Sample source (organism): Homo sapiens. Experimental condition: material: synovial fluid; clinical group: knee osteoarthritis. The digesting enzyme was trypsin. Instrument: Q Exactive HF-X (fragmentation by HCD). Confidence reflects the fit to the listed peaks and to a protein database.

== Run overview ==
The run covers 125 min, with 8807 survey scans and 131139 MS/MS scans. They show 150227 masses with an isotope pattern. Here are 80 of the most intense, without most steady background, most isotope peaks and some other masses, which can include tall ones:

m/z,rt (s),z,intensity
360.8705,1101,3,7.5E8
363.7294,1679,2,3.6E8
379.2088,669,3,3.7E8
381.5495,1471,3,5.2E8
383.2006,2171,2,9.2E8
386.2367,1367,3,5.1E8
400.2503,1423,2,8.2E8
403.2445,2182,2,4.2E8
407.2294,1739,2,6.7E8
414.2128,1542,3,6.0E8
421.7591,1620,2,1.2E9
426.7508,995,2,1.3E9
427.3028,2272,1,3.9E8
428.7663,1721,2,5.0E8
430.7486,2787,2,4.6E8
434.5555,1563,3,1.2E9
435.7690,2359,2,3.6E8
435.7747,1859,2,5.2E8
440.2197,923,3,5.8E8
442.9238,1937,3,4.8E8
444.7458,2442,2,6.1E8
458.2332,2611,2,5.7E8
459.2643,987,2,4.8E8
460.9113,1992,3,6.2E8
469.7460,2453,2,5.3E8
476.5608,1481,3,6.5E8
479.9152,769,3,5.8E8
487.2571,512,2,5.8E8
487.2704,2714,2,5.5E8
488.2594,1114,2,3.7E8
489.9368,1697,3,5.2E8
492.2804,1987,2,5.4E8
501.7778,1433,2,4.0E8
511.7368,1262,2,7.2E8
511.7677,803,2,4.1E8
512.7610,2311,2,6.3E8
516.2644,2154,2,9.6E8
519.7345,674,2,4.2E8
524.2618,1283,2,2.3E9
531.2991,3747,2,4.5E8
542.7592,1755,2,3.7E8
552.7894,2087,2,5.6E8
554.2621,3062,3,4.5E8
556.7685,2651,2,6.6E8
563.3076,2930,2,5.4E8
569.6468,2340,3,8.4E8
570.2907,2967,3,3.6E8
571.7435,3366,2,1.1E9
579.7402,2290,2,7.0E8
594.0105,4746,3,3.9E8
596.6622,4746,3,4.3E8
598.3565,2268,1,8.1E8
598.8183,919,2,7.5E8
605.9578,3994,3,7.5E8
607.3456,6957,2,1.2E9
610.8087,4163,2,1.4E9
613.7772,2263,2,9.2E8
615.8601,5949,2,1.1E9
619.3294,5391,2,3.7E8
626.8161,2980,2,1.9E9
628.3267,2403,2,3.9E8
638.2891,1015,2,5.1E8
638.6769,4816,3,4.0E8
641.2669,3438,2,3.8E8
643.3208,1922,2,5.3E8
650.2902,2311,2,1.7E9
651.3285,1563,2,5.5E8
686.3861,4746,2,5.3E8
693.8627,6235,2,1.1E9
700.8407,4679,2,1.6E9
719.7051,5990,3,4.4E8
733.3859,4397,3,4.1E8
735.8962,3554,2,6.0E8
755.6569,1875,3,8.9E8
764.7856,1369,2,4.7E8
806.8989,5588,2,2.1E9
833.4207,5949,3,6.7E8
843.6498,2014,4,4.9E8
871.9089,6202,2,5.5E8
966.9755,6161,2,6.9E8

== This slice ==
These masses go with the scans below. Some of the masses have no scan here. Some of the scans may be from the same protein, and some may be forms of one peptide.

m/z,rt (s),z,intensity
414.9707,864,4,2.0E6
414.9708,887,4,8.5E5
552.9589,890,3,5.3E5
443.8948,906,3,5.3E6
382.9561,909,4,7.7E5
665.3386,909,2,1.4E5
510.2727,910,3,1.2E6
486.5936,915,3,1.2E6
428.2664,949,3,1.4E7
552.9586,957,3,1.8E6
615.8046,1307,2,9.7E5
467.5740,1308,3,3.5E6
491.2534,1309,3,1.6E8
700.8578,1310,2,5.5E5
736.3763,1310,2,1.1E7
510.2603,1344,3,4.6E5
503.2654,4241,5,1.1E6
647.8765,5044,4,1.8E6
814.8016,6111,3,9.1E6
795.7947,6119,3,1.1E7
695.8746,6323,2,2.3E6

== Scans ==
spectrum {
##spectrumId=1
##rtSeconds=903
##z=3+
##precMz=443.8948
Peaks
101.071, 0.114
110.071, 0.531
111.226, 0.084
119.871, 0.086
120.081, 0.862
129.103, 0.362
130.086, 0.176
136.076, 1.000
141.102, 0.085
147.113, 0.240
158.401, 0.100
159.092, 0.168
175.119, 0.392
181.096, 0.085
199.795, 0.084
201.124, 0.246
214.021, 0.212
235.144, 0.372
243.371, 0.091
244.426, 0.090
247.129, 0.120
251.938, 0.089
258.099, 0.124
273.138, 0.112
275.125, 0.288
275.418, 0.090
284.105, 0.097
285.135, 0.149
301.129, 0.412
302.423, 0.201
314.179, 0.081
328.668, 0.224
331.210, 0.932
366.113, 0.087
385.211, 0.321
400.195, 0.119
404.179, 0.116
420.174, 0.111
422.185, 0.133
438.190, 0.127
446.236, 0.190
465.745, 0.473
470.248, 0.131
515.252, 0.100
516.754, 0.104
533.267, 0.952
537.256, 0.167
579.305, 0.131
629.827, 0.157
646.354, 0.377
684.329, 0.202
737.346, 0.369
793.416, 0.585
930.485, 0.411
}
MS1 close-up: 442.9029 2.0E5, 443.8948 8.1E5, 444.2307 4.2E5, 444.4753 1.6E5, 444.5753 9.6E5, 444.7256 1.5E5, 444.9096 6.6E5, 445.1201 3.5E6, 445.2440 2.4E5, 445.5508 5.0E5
Interpreted peaks: y1 +R at 175.119, y3 +GV at 331.210, y4 +D at 446.236, y5 +S at 533.267, y6 +I at 646.354, y7 +F at 793.416, y8 +H at 930.485, y8(2+) at 465.745, b3 +VYH at 400.195, b4 +H at 537.256, b5 +F at 684.329, y3-17 at 314.179, y5-18 at 515.252, a2 at 235.144, int. IS at 201.124, int. HH-28 at 247.129, int. HH at 275.125, int. HF at 285.135, int. YH at 301.129, int. YHH at 438.190, immonium H at 110.071, immonium F at 120.081, immonium Y at 136.076
Candidate sequences:
  VYHHFISDGVR | 99%
From: Complement C3 (C3, P01024)

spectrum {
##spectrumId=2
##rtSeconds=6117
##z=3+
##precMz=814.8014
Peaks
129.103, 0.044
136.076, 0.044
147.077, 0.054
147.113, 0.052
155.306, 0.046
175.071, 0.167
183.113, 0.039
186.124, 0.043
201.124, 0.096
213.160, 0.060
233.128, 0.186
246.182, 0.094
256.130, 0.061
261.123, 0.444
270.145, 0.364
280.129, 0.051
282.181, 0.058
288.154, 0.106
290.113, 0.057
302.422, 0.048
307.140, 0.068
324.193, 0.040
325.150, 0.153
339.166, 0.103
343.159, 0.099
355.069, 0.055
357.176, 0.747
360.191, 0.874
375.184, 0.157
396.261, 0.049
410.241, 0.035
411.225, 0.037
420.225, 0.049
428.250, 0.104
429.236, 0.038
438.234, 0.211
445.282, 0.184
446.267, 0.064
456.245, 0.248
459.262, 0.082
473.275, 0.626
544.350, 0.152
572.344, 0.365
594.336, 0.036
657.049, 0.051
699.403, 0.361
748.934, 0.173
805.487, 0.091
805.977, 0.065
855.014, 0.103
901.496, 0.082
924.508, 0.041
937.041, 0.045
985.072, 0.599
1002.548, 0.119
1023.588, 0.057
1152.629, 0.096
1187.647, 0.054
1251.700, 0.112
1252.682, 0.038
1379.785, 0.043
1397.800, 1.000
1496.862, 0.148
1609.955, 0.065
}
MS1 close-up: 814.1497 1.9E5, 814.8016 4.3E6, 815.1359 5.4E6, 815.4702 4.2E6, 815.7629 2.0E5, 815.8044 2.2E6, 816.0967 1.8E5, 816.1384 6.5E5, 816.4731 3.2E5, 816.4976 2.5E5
Interpreted peaks: y1 +K at 147.113, y2 +V at 246.182, y8 at 901.496, y9 +T at 1002.548, y10 +K(+57.02) at 1187.647, y10(2+) at 594.336, y12 +PL at 1397.800, y12(2+) at 699.403, y13 +V at 1496.862, y13(2+) at 748.934, y14 +I at 1609.955, y14(2+) at 805.487, y15(2+) +V at 855.014, b2 +SS at 175.071, b3 +L at 288.154, b4 +S at 375.184, y1-18 at 129.103, y12-18 at 1379.785, b3-18 at 270.145, b4-18 at 357.176, b5-18 at 456.245, a2 at 147.077, int. SL-18 at 183.113, int. SL at 201.124, int. VI at 213.160, int. PY-28 at 233.128, int. PY at 261.123, int. VPY at 360.191, int. PLK(+57.02) at 396.261, int. VPYV at 459.262, int. PYVI at 473.275, int. PYVIV at 572.344, immonium Y at 136.076
Candidate sequences:
  SSLSVPYVIVPLK(+57.02)TGLQEVEVK | 90%
From: Complement C3 (C3, P01024)

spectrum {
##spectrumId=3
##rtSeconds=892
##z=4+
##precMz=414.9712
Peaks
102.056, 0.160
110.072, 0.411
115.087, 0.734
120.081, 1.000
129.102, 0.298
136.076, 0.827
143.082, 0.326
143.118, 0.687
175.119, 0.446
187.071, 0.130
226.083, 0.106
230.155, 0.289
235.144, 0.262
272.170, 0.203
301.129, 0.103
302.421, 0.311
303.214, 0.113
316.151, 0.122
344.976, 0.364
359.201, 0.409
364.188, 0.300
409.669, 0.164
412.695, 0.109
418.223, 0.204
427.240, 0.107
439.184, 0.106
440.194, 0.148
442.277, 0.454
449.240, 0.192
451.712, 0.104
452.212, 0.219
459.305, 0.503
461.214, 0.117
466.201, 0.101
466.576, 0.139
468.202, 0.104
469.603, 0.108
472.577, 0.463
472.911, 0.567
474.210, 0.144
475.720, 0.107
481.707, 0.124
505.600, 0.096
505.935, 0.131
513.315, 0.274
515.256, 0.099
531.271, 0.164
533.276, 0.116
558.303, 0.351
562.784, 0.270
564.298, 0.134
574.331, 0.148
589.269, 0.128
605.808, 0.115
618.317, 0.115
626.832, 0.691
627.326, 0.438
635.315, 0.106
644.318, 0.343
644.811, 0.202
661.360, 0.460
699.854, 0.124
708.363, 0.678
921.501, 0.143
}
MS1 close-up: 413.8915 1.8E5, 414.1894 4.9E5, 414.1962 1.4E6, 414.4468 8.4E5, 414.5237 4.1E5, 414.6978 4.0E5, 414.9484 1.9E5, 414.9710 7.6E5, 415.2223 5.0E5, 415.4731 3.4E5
Interpreted peaks: y2 +RK at 303.214, y4 +GV at 459.305, y4(2+) at 230.155, y5 +D at 574.331, y6 +S at 661.360, y9(2+) +H(+57.02)FI at 558.303, y10(2+) +H at 626.832, y10(3+) at 418.223, y11(2+) +Y at 708.363, y11(3+) at 472.577, y12(3+) +V at 505.600, b2 +AA at 143.082, y1-18 at 129.102, y4-17 at 442.277, y10-17(2+) at 618.317, y11-17(2+) at 699.854, a2 at 115.087, int. YH at 301.129, int. ISD at 316.151, immonium H at 110.072, immonium F at 120.081, immonium Y at 136.076, y11(3+)+i at 472.911, y12(3+)+i at 505.935
Candidate sequences:
  AAVYHH(+57.02)FISDGVRK | 70%
  AAVYH(+57.02)HFISDGVRK | 5%
These differ only in where the modification sits.
From: Complement C3 (C3, P01024), if the peptide is right

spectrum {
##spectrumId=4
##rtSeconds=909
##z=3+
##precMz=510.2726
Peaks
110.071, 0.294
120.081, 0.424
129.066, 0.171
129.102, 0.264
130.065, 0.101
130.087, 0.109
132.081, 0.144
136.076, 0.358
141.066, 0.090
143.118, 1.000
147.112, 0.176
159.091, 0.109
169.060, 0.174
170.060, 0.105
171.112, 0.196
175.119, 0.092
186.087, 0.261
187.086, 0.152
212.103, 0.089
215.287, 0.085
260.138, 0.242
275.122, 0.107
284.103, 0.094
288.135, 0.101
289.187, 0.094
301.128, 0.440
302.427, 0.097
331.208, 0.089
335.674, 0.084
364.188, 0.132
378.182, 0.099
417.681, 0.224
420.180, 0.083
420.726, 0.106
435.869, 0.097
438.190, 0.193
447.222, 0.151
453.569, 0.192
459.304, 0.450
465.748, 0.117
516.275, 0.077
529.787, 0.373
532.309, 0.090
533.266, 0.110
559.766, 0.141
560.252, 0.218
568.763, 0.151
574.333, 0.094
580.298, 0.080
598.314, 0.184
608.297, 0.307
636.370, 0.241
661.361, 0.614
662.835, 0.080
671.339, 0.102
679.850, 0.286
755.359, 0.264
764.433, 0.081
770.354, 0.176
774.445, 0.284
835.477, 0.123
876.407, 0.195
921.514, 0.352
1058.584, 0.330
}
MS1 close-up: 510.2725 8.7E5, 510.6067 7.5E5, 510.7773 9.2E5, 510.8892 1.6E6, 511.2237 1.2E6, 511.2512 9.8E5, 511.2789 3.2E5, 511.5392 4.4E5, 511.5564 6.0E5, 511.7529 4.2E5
Interpreted peaks: y1 +K at 147.112, y4 +GVR at 459.304, y5 +D at 574.333, y6 +S at 661.361, y7 +I at 774.445, y8 +F at 921.514, y9 +H at 1058.584, y9(2+) at 529.787, y10(2+) +H at 598.314, y11(2+) +Y at 679.850, y11(3+) at 453.569, b2 +AV at 171.112, b5 +YHH at 608.297, b6 +F at 755.359, b6(2+) at 378.182, y1-18 at 129.102, y1-17 at 130.087, y11-17(2+) at 671.339, a2 at 143.118, a5 at 580.298, int. HH at 275.122, int. YH at 301.128, int. YHH at 438.190, immonium H at 110.071, immonium F at 120.081, immonium Y at 136.076
Candidate sequences:
  AVYHHFISDGVRK | 99%
From: Complement C3 (C3, P01024)

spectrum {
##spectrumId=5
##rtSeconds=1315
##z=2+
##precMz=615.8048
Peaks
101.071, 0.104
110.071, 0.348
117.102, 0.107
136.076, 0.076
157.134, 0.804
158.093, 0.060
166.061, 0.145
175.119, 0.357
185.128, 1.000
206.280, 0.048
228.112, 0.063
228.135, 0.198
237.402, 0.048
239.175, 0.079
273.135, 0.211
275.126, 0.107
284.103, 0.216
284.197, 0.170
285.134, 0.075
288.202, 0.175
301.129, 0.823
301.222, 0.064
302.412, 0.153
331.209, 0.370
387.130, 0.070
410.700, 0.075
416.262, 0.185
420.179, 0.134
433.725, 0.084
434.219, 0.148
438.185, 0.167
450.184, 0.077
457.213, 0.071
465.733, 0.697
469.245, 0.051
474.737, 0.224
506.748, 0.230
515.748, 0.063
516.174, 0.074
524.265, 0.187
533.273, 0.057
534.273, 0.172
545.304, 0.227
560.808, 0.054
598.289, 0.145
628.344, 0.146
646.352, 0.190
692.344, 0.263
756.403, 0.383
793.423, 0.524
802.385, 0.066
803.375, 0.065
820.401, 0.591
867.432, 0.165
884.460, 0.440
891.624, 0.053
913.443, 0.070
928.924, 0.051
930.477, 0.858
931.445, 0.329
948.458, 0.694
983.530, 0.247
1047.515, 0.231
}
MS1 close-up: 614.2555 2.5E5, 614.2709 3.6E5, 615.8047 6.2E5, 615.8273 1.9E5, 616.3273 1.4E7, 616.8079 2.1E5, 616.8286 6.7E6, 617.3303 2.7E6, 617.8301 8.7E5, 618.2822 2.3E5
Against scan 1, this peptide measures about 99.07 Da lighter. Shared peaks include that scan's y1, y3, y5, y6, y7 and y8. Moved by the same mass: scan 1's b3 to 301.129 (b2 here), b4 to 438.185 (b3 here).
Interpreted peaks: y1 +R at 175.119, y3 +GV at 331.209, y5 +SD at 533.273, y6 +I at 646.352, y7 +F at 793.423, y8 +H at 930.477, y9(2+) +H at 534.273, b2 +YH at 301.129, b3 +H at 438.185, y1-17 at 158.093, y6-18 at 628.344, y8-17 at 913.443, b3-18 at 420.179, a2 at 273.135, immonium H at 110.071, immonium Y at 136.076
Candidate sequences:
  YHHFISDGVR | 99%
From: Complement C3 (C3, P01024)

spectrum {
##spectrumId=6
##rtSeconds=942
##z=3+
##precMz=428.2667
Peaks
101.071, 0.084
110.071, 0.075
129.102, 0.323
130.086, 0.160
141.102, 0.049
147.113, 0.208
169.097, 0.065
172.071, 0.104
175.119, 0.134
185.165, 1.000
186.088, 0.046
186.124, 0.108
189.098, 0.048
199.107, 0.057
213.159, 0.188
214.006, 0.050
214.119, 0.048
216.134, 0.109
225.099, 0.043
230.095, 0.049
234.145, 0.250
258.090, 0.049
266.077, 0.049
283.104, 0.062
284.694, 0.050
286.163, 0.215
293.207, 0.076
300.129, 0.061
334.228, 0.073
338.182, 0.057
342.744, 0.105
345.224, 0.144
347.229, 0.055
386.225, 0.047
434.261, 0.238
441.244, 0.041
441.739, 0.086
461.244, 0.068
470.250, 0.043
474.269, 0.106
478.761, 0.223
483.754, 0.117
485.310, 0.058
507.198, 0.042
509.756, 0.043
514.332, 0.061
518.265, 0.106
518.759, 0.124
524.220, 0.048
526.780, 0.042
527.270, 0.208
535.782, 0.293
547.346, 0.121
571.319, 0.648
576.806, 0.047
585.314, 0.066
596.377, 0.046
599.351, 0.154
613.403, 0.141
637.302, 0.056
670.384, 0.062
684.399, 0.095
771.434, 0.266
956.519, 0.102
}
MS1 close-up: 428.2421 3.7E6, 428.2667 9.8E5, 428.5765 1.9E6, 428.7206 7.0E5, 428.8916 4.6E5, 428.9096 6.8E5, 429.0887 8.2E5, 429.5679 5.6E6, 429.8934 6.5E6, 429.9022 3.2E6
Interpreted peaks: y1 +R at 175.119, y3 +GI at 345.224, y4 +E at 474.269, y5 +P at 571.319, y5(2+) at 286.163, y6 +V at 670.384, b2 +KS at 216.134, b4 +LK(+57.02) at 514.332, b5 +V at 613.403, b2-17 at 199.107, b5-17 at 596.377, int. SLK(+57.02)V at 485.310
Candidate sequences:
  KSLK(+57.02)VVPEGIR | 70%
From: Complement C3 (C3, P01024), if the peptide is right

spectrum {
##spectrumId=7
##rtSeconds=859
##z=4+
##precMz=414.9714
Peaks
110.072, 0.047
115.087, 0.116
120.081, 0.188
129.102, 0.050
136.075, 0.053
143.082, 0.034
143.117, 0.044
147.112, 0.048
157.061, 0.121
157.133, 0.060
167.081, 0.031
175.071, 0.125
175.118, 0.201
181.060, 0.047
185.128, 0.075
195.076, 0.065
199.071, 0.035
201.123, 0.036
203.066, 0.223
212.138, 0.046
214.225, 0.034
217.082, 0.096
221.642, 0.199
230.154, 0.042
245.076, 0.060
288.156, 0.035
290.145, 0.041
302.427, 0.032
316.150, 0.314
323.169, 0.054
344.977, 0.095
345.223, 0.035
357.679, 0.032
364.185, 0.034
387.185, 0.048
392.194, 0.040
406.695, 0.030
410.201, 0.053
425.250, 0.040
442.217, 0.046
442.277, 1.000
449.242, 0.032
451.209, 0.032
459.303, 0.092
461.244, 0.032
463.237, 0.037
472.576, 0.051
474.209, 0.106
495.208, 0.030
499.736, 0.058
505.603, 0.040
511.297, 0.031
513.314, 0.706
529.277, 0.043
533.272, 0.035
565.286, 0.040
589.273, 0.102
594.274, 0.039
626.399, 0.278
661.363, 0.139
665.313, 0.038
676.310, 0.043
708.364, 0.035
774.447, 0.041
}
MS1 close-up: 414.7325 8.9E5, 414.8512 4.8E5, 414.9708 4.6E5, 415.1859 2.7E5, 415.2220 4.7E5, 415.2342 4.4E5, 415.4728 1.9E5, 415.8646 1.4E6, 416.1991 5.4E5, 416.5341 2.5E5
Interpreted peaks: y1 +K at 147.112, y4 +GVR at 459.303, y4(2+) at 230.154, y6 +SD at 661.363, y7 +I at 774.447, y11(2+) at 708.364, y11(3+) at 472.576, y12(3+) +V at 505.603, y13(3+) +A at 529.277, b2 +AA at 143.082, b7(2+) at 442.217, y1-18 at 129.102, y4-17 at 442.277, y4-17(2+) at 221.642, b9-18(2+) at 533.272, a2 at 115.087, int. ISD at 316.150, int. YHH(+57.02) at 495.208, int. VYHH(+57.02) at 594.274, immonium H at 110.072, immonium F at 120.081, immonium Y at 136.075
Candidate sequences:
  AAVYHH(+57.02)FISDGVRK | 35%
  AAVYH(+57.02)HFISDGVRK | 35%
These differ only in where the modification sits.
From: Complement C3 (C3, P01024), if the peptide is right

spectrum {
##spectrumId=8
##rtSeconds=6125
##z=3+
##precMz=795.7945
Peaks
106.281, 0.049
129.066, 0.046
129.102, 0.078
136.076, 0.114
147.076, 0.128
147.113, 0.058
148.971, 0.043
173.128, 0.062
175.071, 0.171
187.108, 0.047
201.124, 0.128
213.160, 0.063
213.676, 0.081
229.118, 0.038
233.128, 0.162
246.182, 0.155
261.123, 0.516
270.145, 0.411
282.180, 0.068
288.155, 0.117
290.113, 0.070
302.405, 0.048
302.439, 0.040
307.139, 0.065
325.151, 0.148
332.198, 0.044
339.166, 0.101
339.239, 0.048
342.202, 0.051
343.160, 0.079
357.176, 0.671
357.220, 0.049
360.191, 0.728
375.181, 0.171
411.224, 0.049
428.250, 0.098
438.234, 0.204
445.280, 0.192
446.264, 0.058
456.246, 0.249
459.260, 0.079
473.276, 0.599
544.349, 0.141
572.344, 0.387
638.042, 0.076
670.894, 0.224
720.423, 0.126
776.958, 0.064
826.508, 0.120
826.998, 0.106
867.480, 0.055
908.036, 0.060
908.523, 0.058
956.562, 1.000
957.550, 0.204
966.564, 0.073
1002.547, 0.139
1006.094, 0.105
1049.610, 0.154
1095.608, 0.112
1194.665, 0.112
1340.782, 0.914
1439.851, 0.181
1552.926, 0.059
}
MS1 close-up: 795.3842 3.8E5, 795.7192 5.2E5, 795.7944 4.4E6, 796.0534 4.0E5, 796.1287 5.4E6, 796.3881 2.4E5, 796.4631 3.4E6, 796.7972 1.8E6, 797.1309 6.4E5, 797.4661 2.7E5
Relative to scan 2, the neutral mass is about 57.02 Da lighter. Recurring here: that scan's b2, b3, b4, y1, y2 and y9. Shifted by that mass, divided by the ion's charge: that scan's y12 to 1340.782, y12(2+) to 670.894, y13 to 1439.851, y13(2+) to 720.423, y14 to 1552.926.
Interpreted peaks: y1 +K at 147.113, y2 +V at 246.182, y9 at 1002.547, y12 +PLK at 1340.782, y12(2+) at 670.894, y13 +V at 1439.851, y13(2+) at 720.423, y14 +I at 1552.926, y14(2+) at 776.958, y15(2+) +V at 826.508, y16(2+) +Y at 908.036, y19(2+) +SVP at 1049.610, b2 +SS at 175.071, b3 +L at 288.155, b4 +S at 375.181, b18(2+) at 956.562, b19(2+) +V at 1006.094, y1-18 at 129.102, b3-18 at 270.145, b4-18 at 357.176, b5-18 at 456.246, a2 at 147.076, int. SL-28 at 173.128, int. SV at 187.108, int. SL at 201.124, int. VI at 213.160, int. EV at 229.118, int. PY-28 at 233.128, int. PY at 261.123, int. PLK at 339.239, int. VPY at 360.191, int. VPYV at 459.260, int. PYVI at 473.276, int. PYVIV at 572.344, immonium Y at 136.076
Candidate sequences:
  SSLSVPYVIVPLKTGLQEVEVK | 99%
From: Complement C3 (C3, P01024)

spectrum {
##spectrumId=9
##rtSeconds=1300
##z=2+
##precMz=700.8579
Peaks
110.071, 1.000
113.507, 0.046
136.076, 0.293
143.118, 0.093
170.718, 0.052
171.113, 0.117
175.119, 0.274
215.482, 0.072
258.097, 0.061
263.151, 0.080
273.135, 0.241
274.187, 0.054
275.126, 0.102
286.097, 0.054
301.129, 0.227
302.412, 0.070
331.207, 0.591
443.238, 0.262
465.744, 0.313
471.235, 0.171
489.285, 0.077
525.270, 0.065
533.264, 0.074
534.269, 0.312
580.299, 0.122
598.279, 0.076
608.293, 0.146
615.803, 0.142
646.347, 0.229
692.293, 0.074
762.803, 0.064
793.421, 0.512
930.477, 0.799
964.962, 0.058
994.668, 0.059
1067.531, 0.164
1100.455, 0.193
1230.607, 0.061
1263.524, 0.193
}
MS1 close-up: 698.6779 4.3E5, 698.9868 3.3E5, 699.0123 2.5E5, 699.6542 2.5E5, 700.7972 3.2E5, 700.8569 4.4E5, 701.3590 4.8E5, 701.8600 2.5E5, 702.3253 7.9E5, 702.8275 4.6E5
Against scan 1, this peptide measures about 71.04 Da heavier. Recurring here: scan 1's y1, y3, y5, y6, y7, y8 and y8(2+). Moved by the same mass: that scan's b3 to 471.235 (b4 here), b4 to 608.293 (b5 here).
Interpreted peaks: y1 +R at 175.119, y2 +V at 274.187, y3 +G at 331.207, y5 +SD at 533.264, y6 +I at 646.347, y7 +F at 793.421, y8 +H at 930.477, y8(2+) at 465.744, y9 +H at 1067.531, y9(2+) at 534.269, y10 +Y at 1230.607, y10(2+) at 615.803, b2 +AV at 171.113, b4 +YH at 471.235, b5 +H at 608.293, y9-18(2+) at 525.270, a2 at 143.118, a4 at 443.238, a5 at 580.299, int. YH-28 at 273.135, int. HH at 275.126, int. YH at 301.129, immonium H at 110.071, immonium Y at 136.076
Candidate sequences:
  AVYHHFISDGVR | 99%
From: Complement C3 (C3, P01024)

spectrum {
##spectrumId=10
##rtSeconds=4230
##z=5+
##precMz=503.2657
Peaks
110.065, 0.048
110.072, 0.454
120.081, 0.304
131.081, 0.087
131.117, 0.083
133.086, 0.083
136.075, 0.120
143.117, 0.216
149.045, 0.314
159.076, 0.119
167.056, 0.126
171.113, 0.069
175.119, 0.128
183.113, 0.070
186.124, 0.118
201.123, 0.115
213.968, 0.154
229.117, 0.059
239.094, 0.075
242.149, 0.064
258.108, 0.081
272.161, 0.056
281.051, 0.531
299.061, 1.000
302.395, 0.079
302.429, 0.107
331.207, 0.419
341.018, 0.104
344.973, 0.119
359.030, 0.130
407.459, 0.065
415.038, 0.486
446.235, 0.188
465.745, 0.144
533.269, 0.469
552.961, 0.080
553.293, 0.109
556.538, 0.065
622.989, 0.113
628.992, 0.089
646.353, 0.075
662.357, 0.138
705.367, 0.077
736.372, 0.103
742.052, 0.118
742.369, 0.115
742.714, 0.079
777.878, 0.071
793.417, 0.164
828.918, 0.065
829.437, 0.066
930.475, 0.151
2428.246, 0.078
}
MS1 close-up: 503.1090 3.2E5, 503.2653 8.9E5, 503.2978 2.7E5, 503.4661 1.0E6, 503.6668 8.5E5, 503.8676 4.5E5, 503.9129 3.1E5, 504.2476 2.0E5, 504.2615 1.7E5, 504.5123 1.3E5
Relative to scan 9, the neutral mass is about 1111.59 Da heavier. The peaks in common include scan 9's y1, y3, y5, y6, y7, y8 and y8(2+).
Interpreted peaks: y1 +R at 175.119, y3 +GV at 331.207, y4 +D at 446.235, y5 +S at 533.269, y6 +I at 646.353, y7 +F at 793.417, y8 +H at 930.475, y8(2+) at 465.745, y13(2+) at 736.372, y14(2+) +K(+57.02) at 828.918, y14(3+) at 552.961, y16(3+) +EV at 628.992, b2 +TG at 159.076, b3 +L at 272.161, b16(3+) at 622.989, a2 at 131.081, int. AAV at 242.149, immonium H at 110.072, immonium F at 120.081, immonium Y at 136.075, y14(3+)+i at 553.293
Candidate sequences:
  TGLQEVEVK(+57.02)AAVYHHFISDGVR | 55%
  TGLQEVE(+57.02)VKAAVYHHFISDGVR | 5%
  TGLQE(+57.02)VEVKAAVYHHFISDGVR | 5%
These differ only in where the modification sits.
From: Complement C3 (C3, P01024), if the peptide is right

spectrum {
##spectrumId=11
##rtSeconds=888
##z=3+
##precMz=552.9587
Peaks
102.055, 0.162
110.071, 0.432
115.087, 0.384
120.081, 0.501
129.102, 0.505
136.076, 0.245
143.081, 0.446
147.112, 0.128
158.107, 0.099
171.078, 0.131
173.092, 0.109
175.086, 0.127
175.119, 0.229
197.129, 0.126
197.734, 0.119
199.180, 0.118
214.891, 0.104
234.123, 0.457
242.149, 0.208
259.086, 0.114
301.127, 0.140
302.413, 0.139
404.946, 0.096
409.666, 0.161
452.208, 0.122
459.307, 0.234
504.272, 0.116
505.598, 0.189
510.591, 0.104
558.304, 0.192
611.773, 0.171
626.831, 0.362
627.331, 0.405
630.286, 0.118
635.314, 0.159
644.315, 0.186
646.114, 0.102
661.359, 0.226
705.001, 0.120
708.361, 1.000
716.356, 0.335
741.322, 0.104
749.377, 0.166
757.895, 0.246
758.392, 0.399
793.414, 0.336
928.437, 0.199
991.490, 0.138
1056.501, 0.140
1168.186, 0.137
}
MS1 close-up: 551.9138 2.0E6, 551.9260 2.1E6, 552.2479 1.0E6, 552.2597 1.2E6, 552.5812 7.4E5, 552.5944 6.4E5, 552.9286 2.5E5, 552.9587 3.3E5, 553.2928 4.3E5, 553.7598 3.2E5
Against scan 4, the neutral mass is about 128.06 Da heavier. Recurring here: that scan's y1, y4 and y6.
Interpreted peaks: y1 +K at 147.112, y4 +GVR at 459.307, y6 +SD at 661.359, y9(2+) +H(+57.02)FI at 558.304, y10(2+) +H at 626.831, y11(2+) +Y at 708.361, y12(2+) +V at 757.895, y12(3+) at 505.598, y13(2+) +A at 793.414, b2 +AA at 143.081, b3 +V at 242.149, y1-18 at 129.102, y12-17(2+) at 749.377, a2 at 115.087, int. YH at 301.127, immonium H at 110.071, immonium F at 120.081, immonium Y at 136.076, y10(2+)+i at 627.331, y12(2+)+i at 758.392
Candidate sequences:
  AAVYHH(+57.02)FISDGVRK | 65%
From: Complement C3 (C3, P01024), if the peptide is right

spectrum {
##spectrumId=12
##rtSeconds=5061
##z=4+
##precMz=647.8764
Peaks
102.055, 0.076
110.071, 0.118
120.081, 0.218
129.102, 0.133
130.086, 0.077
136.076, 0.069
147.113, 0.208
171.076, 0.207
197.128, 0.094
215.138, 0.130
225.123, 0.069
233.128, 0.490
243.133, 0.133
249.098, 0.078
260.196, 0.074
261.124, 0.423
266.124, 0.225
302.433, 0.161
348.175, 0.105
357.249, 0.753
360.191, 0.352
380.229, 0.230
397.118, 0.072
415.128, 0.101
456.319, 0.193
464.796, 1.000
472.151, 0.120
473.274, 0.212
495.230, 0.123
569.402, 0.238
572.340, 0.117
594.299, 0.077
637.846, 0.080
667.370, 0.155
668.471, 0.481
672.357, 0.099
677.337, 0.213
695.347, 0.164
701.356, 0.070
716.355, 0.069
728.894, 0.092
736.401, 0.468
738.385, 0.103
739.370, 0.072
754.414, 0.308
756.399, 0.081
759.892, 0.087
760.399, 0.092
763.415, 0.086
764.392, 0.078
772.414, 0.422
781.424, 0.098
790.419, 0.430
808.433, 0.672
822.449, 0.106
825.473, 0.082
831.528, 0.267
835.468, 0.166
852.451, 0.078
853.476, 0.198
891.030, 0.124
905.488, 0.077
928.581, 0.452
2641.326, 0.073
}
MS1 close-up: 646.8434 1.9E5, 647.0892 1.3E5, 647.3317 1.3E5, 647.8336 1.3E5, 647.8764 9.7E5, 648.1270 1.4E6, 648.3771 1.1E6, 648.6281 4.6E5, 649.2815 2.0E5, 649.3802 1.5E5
Interpreted peaks: y1 +K at 147.113, y2 +L at 260.196, y3 +P at 357.249, y4 +V at 456.319, y5 +I at 569.402, y6 +V at 668.471, y7 +Y at 831.528, y8 +P at 928.581, y8(2+) at 464.796, y16(2+) at 891.030, b2 +HQ at 266.124, b4 +QT at 495.230, b5 +V at 594.299, b6 +T at 695.347, b6(2+) at 348.175, b7 +I at 808.433, b8 +P at 905.488, b11(2+) +PK(+57.02)S at 637.846, b14(2+) +SLS at 781.424, y1-18 at 129.102, y1-17 at 130.086, b2-17 at 249.098, b6-18 at 677.337, b7-18 at 790.419, b12-18(2+) at 672.357, b13-18(2+) at 728.894, b14-18(2+) at 772.414, b15-17(2+) at 822.449, int. VP at 197.128, int. TI at 215.138, int. PY-28 at 233.128, int. PY at 261.124, int. VPY at 360.191, int. PPK(+57.02) at 380.229, int. K(+57.02)SSL at 473.274, int. PYVIV at 572.340, immonium H at 110.071, immonium Y at 136.076
Candidate sequences:
  HQQTVTIPPK(+57.02)SSLSVPYVIVPLK | 70%
From: Complement C3 (C3, P01024), if the peptide is right

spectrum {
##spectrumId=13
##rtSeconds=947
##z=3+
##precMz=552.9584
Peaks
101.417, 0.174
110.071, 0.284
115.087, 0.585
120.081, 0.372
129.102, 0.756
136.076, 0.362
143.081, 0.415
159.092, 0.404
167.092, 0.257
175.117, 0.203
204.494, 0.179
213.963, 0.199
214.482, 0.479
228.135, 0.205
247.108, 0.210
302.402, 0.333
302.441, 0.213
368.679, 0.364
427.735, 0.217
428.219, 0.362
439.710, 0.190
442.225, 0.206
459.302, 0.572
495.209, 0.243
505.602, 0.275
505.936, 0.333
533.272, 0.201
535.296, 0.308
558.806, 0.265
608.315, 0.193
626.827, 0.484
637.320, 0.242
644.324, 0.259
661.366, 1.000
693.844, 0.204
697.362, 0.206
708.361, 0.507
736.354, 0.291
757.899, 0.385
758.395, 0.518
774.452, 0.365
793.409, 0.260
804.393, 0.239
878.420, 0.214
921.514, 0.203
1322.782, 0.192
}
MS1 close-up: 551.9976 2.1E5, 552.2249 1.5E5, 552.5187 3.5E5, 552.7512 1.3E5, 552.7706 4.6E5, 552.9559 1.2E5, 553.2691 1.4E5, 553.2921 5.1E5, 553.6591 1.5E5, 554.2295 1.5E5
Interpreted peaks: y4 at 459.302, y6 +SD at 661.366, y7 +I at 774.452, y8 +F at 921.514, y10(2+) +HH(+57.02) at 626.827, y11(2+) +Y at 708.361, y12(2+) +V at 757.899, y12(3+) at 505.602, y13(2+) +A at 793.409, b2 +AA at 143.081, b6 at 736.354, b6(2+) at 368.679, y1-18 at 129.102, y6-17 at 644.324, b9-18(2+) at 533.272, a2 at 115.087, int. YHH(+57.02) at 495.209, immonium H at 110.071, immonium F at 120.081, immonium Y at 136.076, y12(3+)+i at 505.936, y12(2+)+i at 758.395
Candidate sequences:
  AAVYHH(+57.02)FISDGVRK | 40%
  AAVYH(+57.02)HFISDGVRK | 35%
These differ only in where the modification sits.
From: Complement C3 (C3, P01024), if the peptide is right

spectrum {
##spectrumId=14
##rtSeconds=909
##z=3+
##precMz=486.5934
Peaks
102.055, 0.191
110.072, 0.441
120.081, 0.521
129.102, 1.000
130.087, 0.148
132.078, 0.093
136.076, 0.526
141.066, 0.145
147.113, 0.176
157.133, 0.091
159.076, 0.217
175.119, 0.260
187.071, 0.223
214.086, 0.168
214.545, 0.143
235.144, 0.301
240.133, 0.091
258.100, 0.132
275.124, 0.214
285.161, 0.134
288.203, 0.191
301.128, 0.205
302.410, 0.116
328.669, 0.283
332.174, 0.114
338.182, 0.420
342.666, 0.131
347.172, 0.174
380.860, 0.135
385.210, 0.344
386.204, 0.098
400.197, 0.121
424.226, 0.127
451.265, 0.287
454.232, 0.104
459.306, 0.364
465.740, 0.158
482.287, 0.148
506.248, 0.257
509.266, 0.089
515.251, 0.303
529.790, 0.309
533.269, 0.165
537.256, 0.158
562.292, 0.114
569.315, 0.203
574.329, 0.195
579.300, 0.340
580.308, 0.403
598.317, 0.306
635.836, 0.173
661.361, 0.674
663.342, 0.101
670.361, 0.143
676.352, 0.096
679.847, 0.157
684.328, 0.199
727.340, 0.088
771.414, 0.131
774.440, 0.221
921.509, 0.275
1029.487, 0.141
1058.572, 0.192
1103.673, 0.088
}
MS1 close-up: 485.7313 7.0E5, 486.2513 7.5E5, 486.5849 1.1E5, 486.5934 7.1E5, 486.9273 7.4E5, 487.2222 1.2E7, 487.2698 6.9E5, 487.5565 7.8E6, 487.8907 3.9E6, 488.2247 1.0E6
Compared with scan 4, the neutral mass is about 71.04 Da lighter. Shared peaks include that scan's y5, y6, y7, y8, y9, y9(2+), y10(2+) and y11(2+). Shifted by that mass, divided by the ion's charge: that scan's b5 to 537.256 (b4 here), b6 to 684.328 (b5 here), b6(2+) to 342.666 (b5(2+) here).
Interpreted peaks: y1 +K at 147.113, y4 +GVR at 459.306, y5 +D at 574.329, y6 +S at 661.361, y7 +I at 774.440, y8 +F at 921.509, y9 +H at 1058.572, y9(2+) at 529.790, y10(2+) +H at 598.317, y11(2+) +Y at 679.847, b3 +VYH at 400.197, b4 +H at 537.256, b5 +F at 684.328, b5(2+) at 342.666, y1-18 at 129.102, y1-17 at 130.087, a2 at 235.144, immonium H at 110.072, immonium F at 120.081, immonium Y at 136.076
Candidate sequences:
  VYHHFISDGVRK | 99%
From: Complement C3 (C3, P01024)

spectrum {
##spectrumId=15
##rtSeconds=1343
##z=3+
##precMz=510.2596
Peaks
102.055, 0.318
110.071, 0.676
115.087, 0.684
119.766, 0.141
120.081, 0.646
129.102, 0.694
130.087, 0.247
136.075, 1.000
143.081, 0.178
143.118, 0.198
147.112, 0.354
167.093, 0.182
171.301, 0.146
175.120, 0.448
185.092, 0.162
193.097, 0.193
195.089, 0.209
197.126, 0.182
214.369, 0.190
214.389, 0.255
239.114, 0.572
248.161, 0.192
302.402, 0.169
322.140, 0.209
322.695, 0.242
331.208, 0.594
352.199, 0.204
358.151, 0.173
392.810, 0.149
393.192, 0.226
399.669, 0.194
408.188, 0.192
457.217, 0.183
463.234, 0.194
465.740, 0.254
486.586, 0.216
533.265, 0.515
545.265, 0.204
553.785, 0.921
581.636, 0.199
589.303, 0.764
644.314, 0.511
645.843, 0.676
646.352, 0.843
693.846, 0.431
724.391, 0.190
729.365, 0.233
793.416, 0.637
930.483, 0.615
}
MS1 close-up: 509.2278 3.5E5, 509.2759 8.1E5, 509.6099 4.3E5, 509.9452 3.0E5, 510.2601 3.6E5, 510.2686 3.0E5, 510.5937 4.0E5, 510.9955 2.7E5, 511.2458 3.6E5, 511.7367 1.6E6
Against scan 9, this peptide measures about 128.06 Da heavier. Recurring here: scan 9's y1, y3, y5, y6, y7, y8 and y8(2+).
Interpreted peaks: y1 +R at 175.120, y3 +GV at 331.208, y5 +SD at 533.265, y6 +I at 646.352, y7 +F at 793.416, y8 +H at 930.483, y8(2+) at 465.740, y10(2+) +YH(+57.02) at 644.314, y11(2+) +V at 693.846, y12(2+) +A at 729.365, b2 +AA at 143.081, y9-18(2+) at 553.785, a2 at 115.087, int. YH(+57.02) at 358.151, int. VYH(+57.02) at 457.217, immonium H at 110.071, immonium F at 120.081, immonium Y at 136.075
Candidate sequences:
  AAVYH(+57.02)HFISDGVR | 70%
From: Complement C3 (C3, P01024), if the peptide is right

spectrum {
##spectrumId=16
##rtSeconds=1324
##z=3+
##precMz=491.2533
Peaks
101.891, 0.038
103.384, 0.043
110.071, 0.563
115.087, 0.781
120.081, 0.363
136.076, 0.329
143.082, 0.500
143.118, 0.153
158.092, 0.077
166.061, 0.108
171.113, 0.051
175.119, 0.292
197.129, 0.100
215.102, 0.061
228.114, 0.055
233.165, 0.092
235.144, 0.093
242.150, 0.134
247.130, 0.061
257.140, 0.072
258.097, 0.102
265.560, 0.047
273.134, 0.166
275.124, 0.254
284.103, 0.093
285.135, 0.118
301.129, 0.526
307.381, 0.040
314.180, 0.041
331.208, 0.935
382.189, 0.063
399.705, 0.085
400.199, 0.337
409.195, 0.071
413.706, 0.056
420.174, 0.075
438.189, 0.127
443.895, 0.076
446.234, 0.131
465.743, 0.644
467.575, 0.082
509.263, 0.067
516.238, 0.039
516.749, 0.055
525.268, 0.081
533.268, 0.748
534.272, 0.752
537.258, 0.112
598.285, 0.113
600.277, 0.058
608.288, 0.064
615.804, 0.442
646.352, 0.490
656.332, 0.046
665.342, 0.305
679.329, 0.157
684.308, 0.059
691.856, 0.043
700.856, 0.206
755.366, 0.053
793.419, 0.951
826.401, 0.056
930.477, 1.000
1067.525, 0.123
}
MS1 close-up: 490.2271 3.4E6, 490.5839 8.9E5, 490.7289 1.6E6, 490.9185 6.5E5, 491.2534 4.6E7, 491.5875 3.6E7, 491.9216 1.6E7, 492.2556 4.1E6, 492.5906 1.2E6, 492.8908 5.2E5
Relative to scan 9, this peptide measures about 71.04 Da heavier. The two peak together, so the shorter may have broken off the longer in the ion source. Recurring here: that scan's y3, y5, y6, y7, y8, y8(2+), y9(2+) and y10(2+). Moved by the same mass: that scan's b2 to 242.150 (b3 here), b5 to 679.329 (b6 here).
Interpreted peaks: y1 +R at 175.119, y3 +GV at 331.208, y4 +D at 446.234, y5 +S at 533.268, y6 +I at 646.352, y7 +F at 793.419, y8 +H at 930.477, y8(2+) at 465.743, y9(2+) +H at 534.272, y10(2+) +Y at 615.804, y11(2+) +V at 665.342, y11(3+) at 443.895, y12(2+) +A at 700.856, y12(3+) at 467.575, b2 +AA at 143.082, b3 +V at 242.150, b6 +YHH at 679.329, b7 +F at 826.401, b7(2+) at 413.706, y1-17 at 158.092, y3-17 at 314.180, y5-17 at 516.238, y9-18(2+) at 525.268, y11-18(2+) at 656.332, y12-18(2+) at 691.856, a2 at 115.087, int. AV-28 at 143.118, int. AV at 171.113, int. HH-28 at 247.130, int. HF-28 at 257.140, int. YH-28 at 273.134, int. HH at 275.124, int. HF at 285.135, int. YH at 301.129, int. VYH at 400.199, int. YHH at 438.189, int. VYHH at 537.258, immonium H at 110.071, immonium F at 120.081, immonium Y at 136.076
Candidate sequences:
  AAVYHHFISDGVR | 99%
From: Complement C3 (C3, P01024)

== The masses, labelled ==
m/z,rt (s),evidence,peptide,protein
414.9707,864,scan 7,AAVYHH(+57.02)FISDGVRK (only a guess),"C3, if the peptide is right"
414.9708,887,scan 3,AAVYHH(+57.02)FISDGVRK (uncertain),"C3, if the peptide is right"
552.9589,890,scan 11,AAVYHH(+57.02)FISDGVRK (uncertain),"C3, if the peptide is right"
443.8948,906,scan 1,VYHHFISDGVR,C3
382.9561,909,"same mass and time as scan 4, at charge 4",AVYHHFISDGVRK,C3
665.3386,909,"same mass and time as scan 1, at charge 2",VYHHFISDGVR,C3
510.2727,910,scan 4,AVYHHFISDGVRK,C3
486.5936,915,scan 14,VYHHFISDGVRK,C3
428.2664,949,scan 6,KSLK(+57.02)VVPEGIR (uncertain),"C3, if the peptide is right"
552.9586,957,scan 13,AAVYHH(+57.02)FISDGVRK (only a guess),"C3, if the peptide is right"
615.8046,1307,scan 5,YHHFISDGVR,C3
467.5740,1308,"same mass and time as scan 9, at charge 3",AVYHHFISDGVR,C3
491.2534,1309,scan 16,AAVYHHFISDGVR,C3
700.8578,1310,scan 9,AVYHHFISDGVR,C3
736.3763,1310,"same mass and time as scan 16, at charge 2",AAVYHHFISDGVR,C3
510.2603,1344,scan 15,AAVYH(+57.02)HFISDGVR (uncertain),"C3, if the peptide is right"
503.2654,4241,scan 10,TGLQEVEVK(+57.02)AAVYHHFISDGVR (uncertain),"C3, if the peptide is right"
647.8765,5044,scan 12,HQQTVTIPPK(+57.02)SSLSVPYVIVPLK (uncertain),"C3, if the peptide is right"
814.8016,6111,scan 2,SSLSVPYVIVPLK(+57.02)TGLQEVEVK,C3
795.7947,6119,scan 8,SSLSVPYVIVPLKTGLQEVEVK,C3
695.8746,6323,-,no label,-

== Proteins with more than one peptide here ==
- Scans 1, 2, 4, 5, 8, 9, 14 and 16: 7 peptides of Complement C3 (C3, P01024). These scans cover residues 892-927 of its 1663 residues. Scans 3, 6, 7, 10, 11, 12, 13 and 15 may belong here too.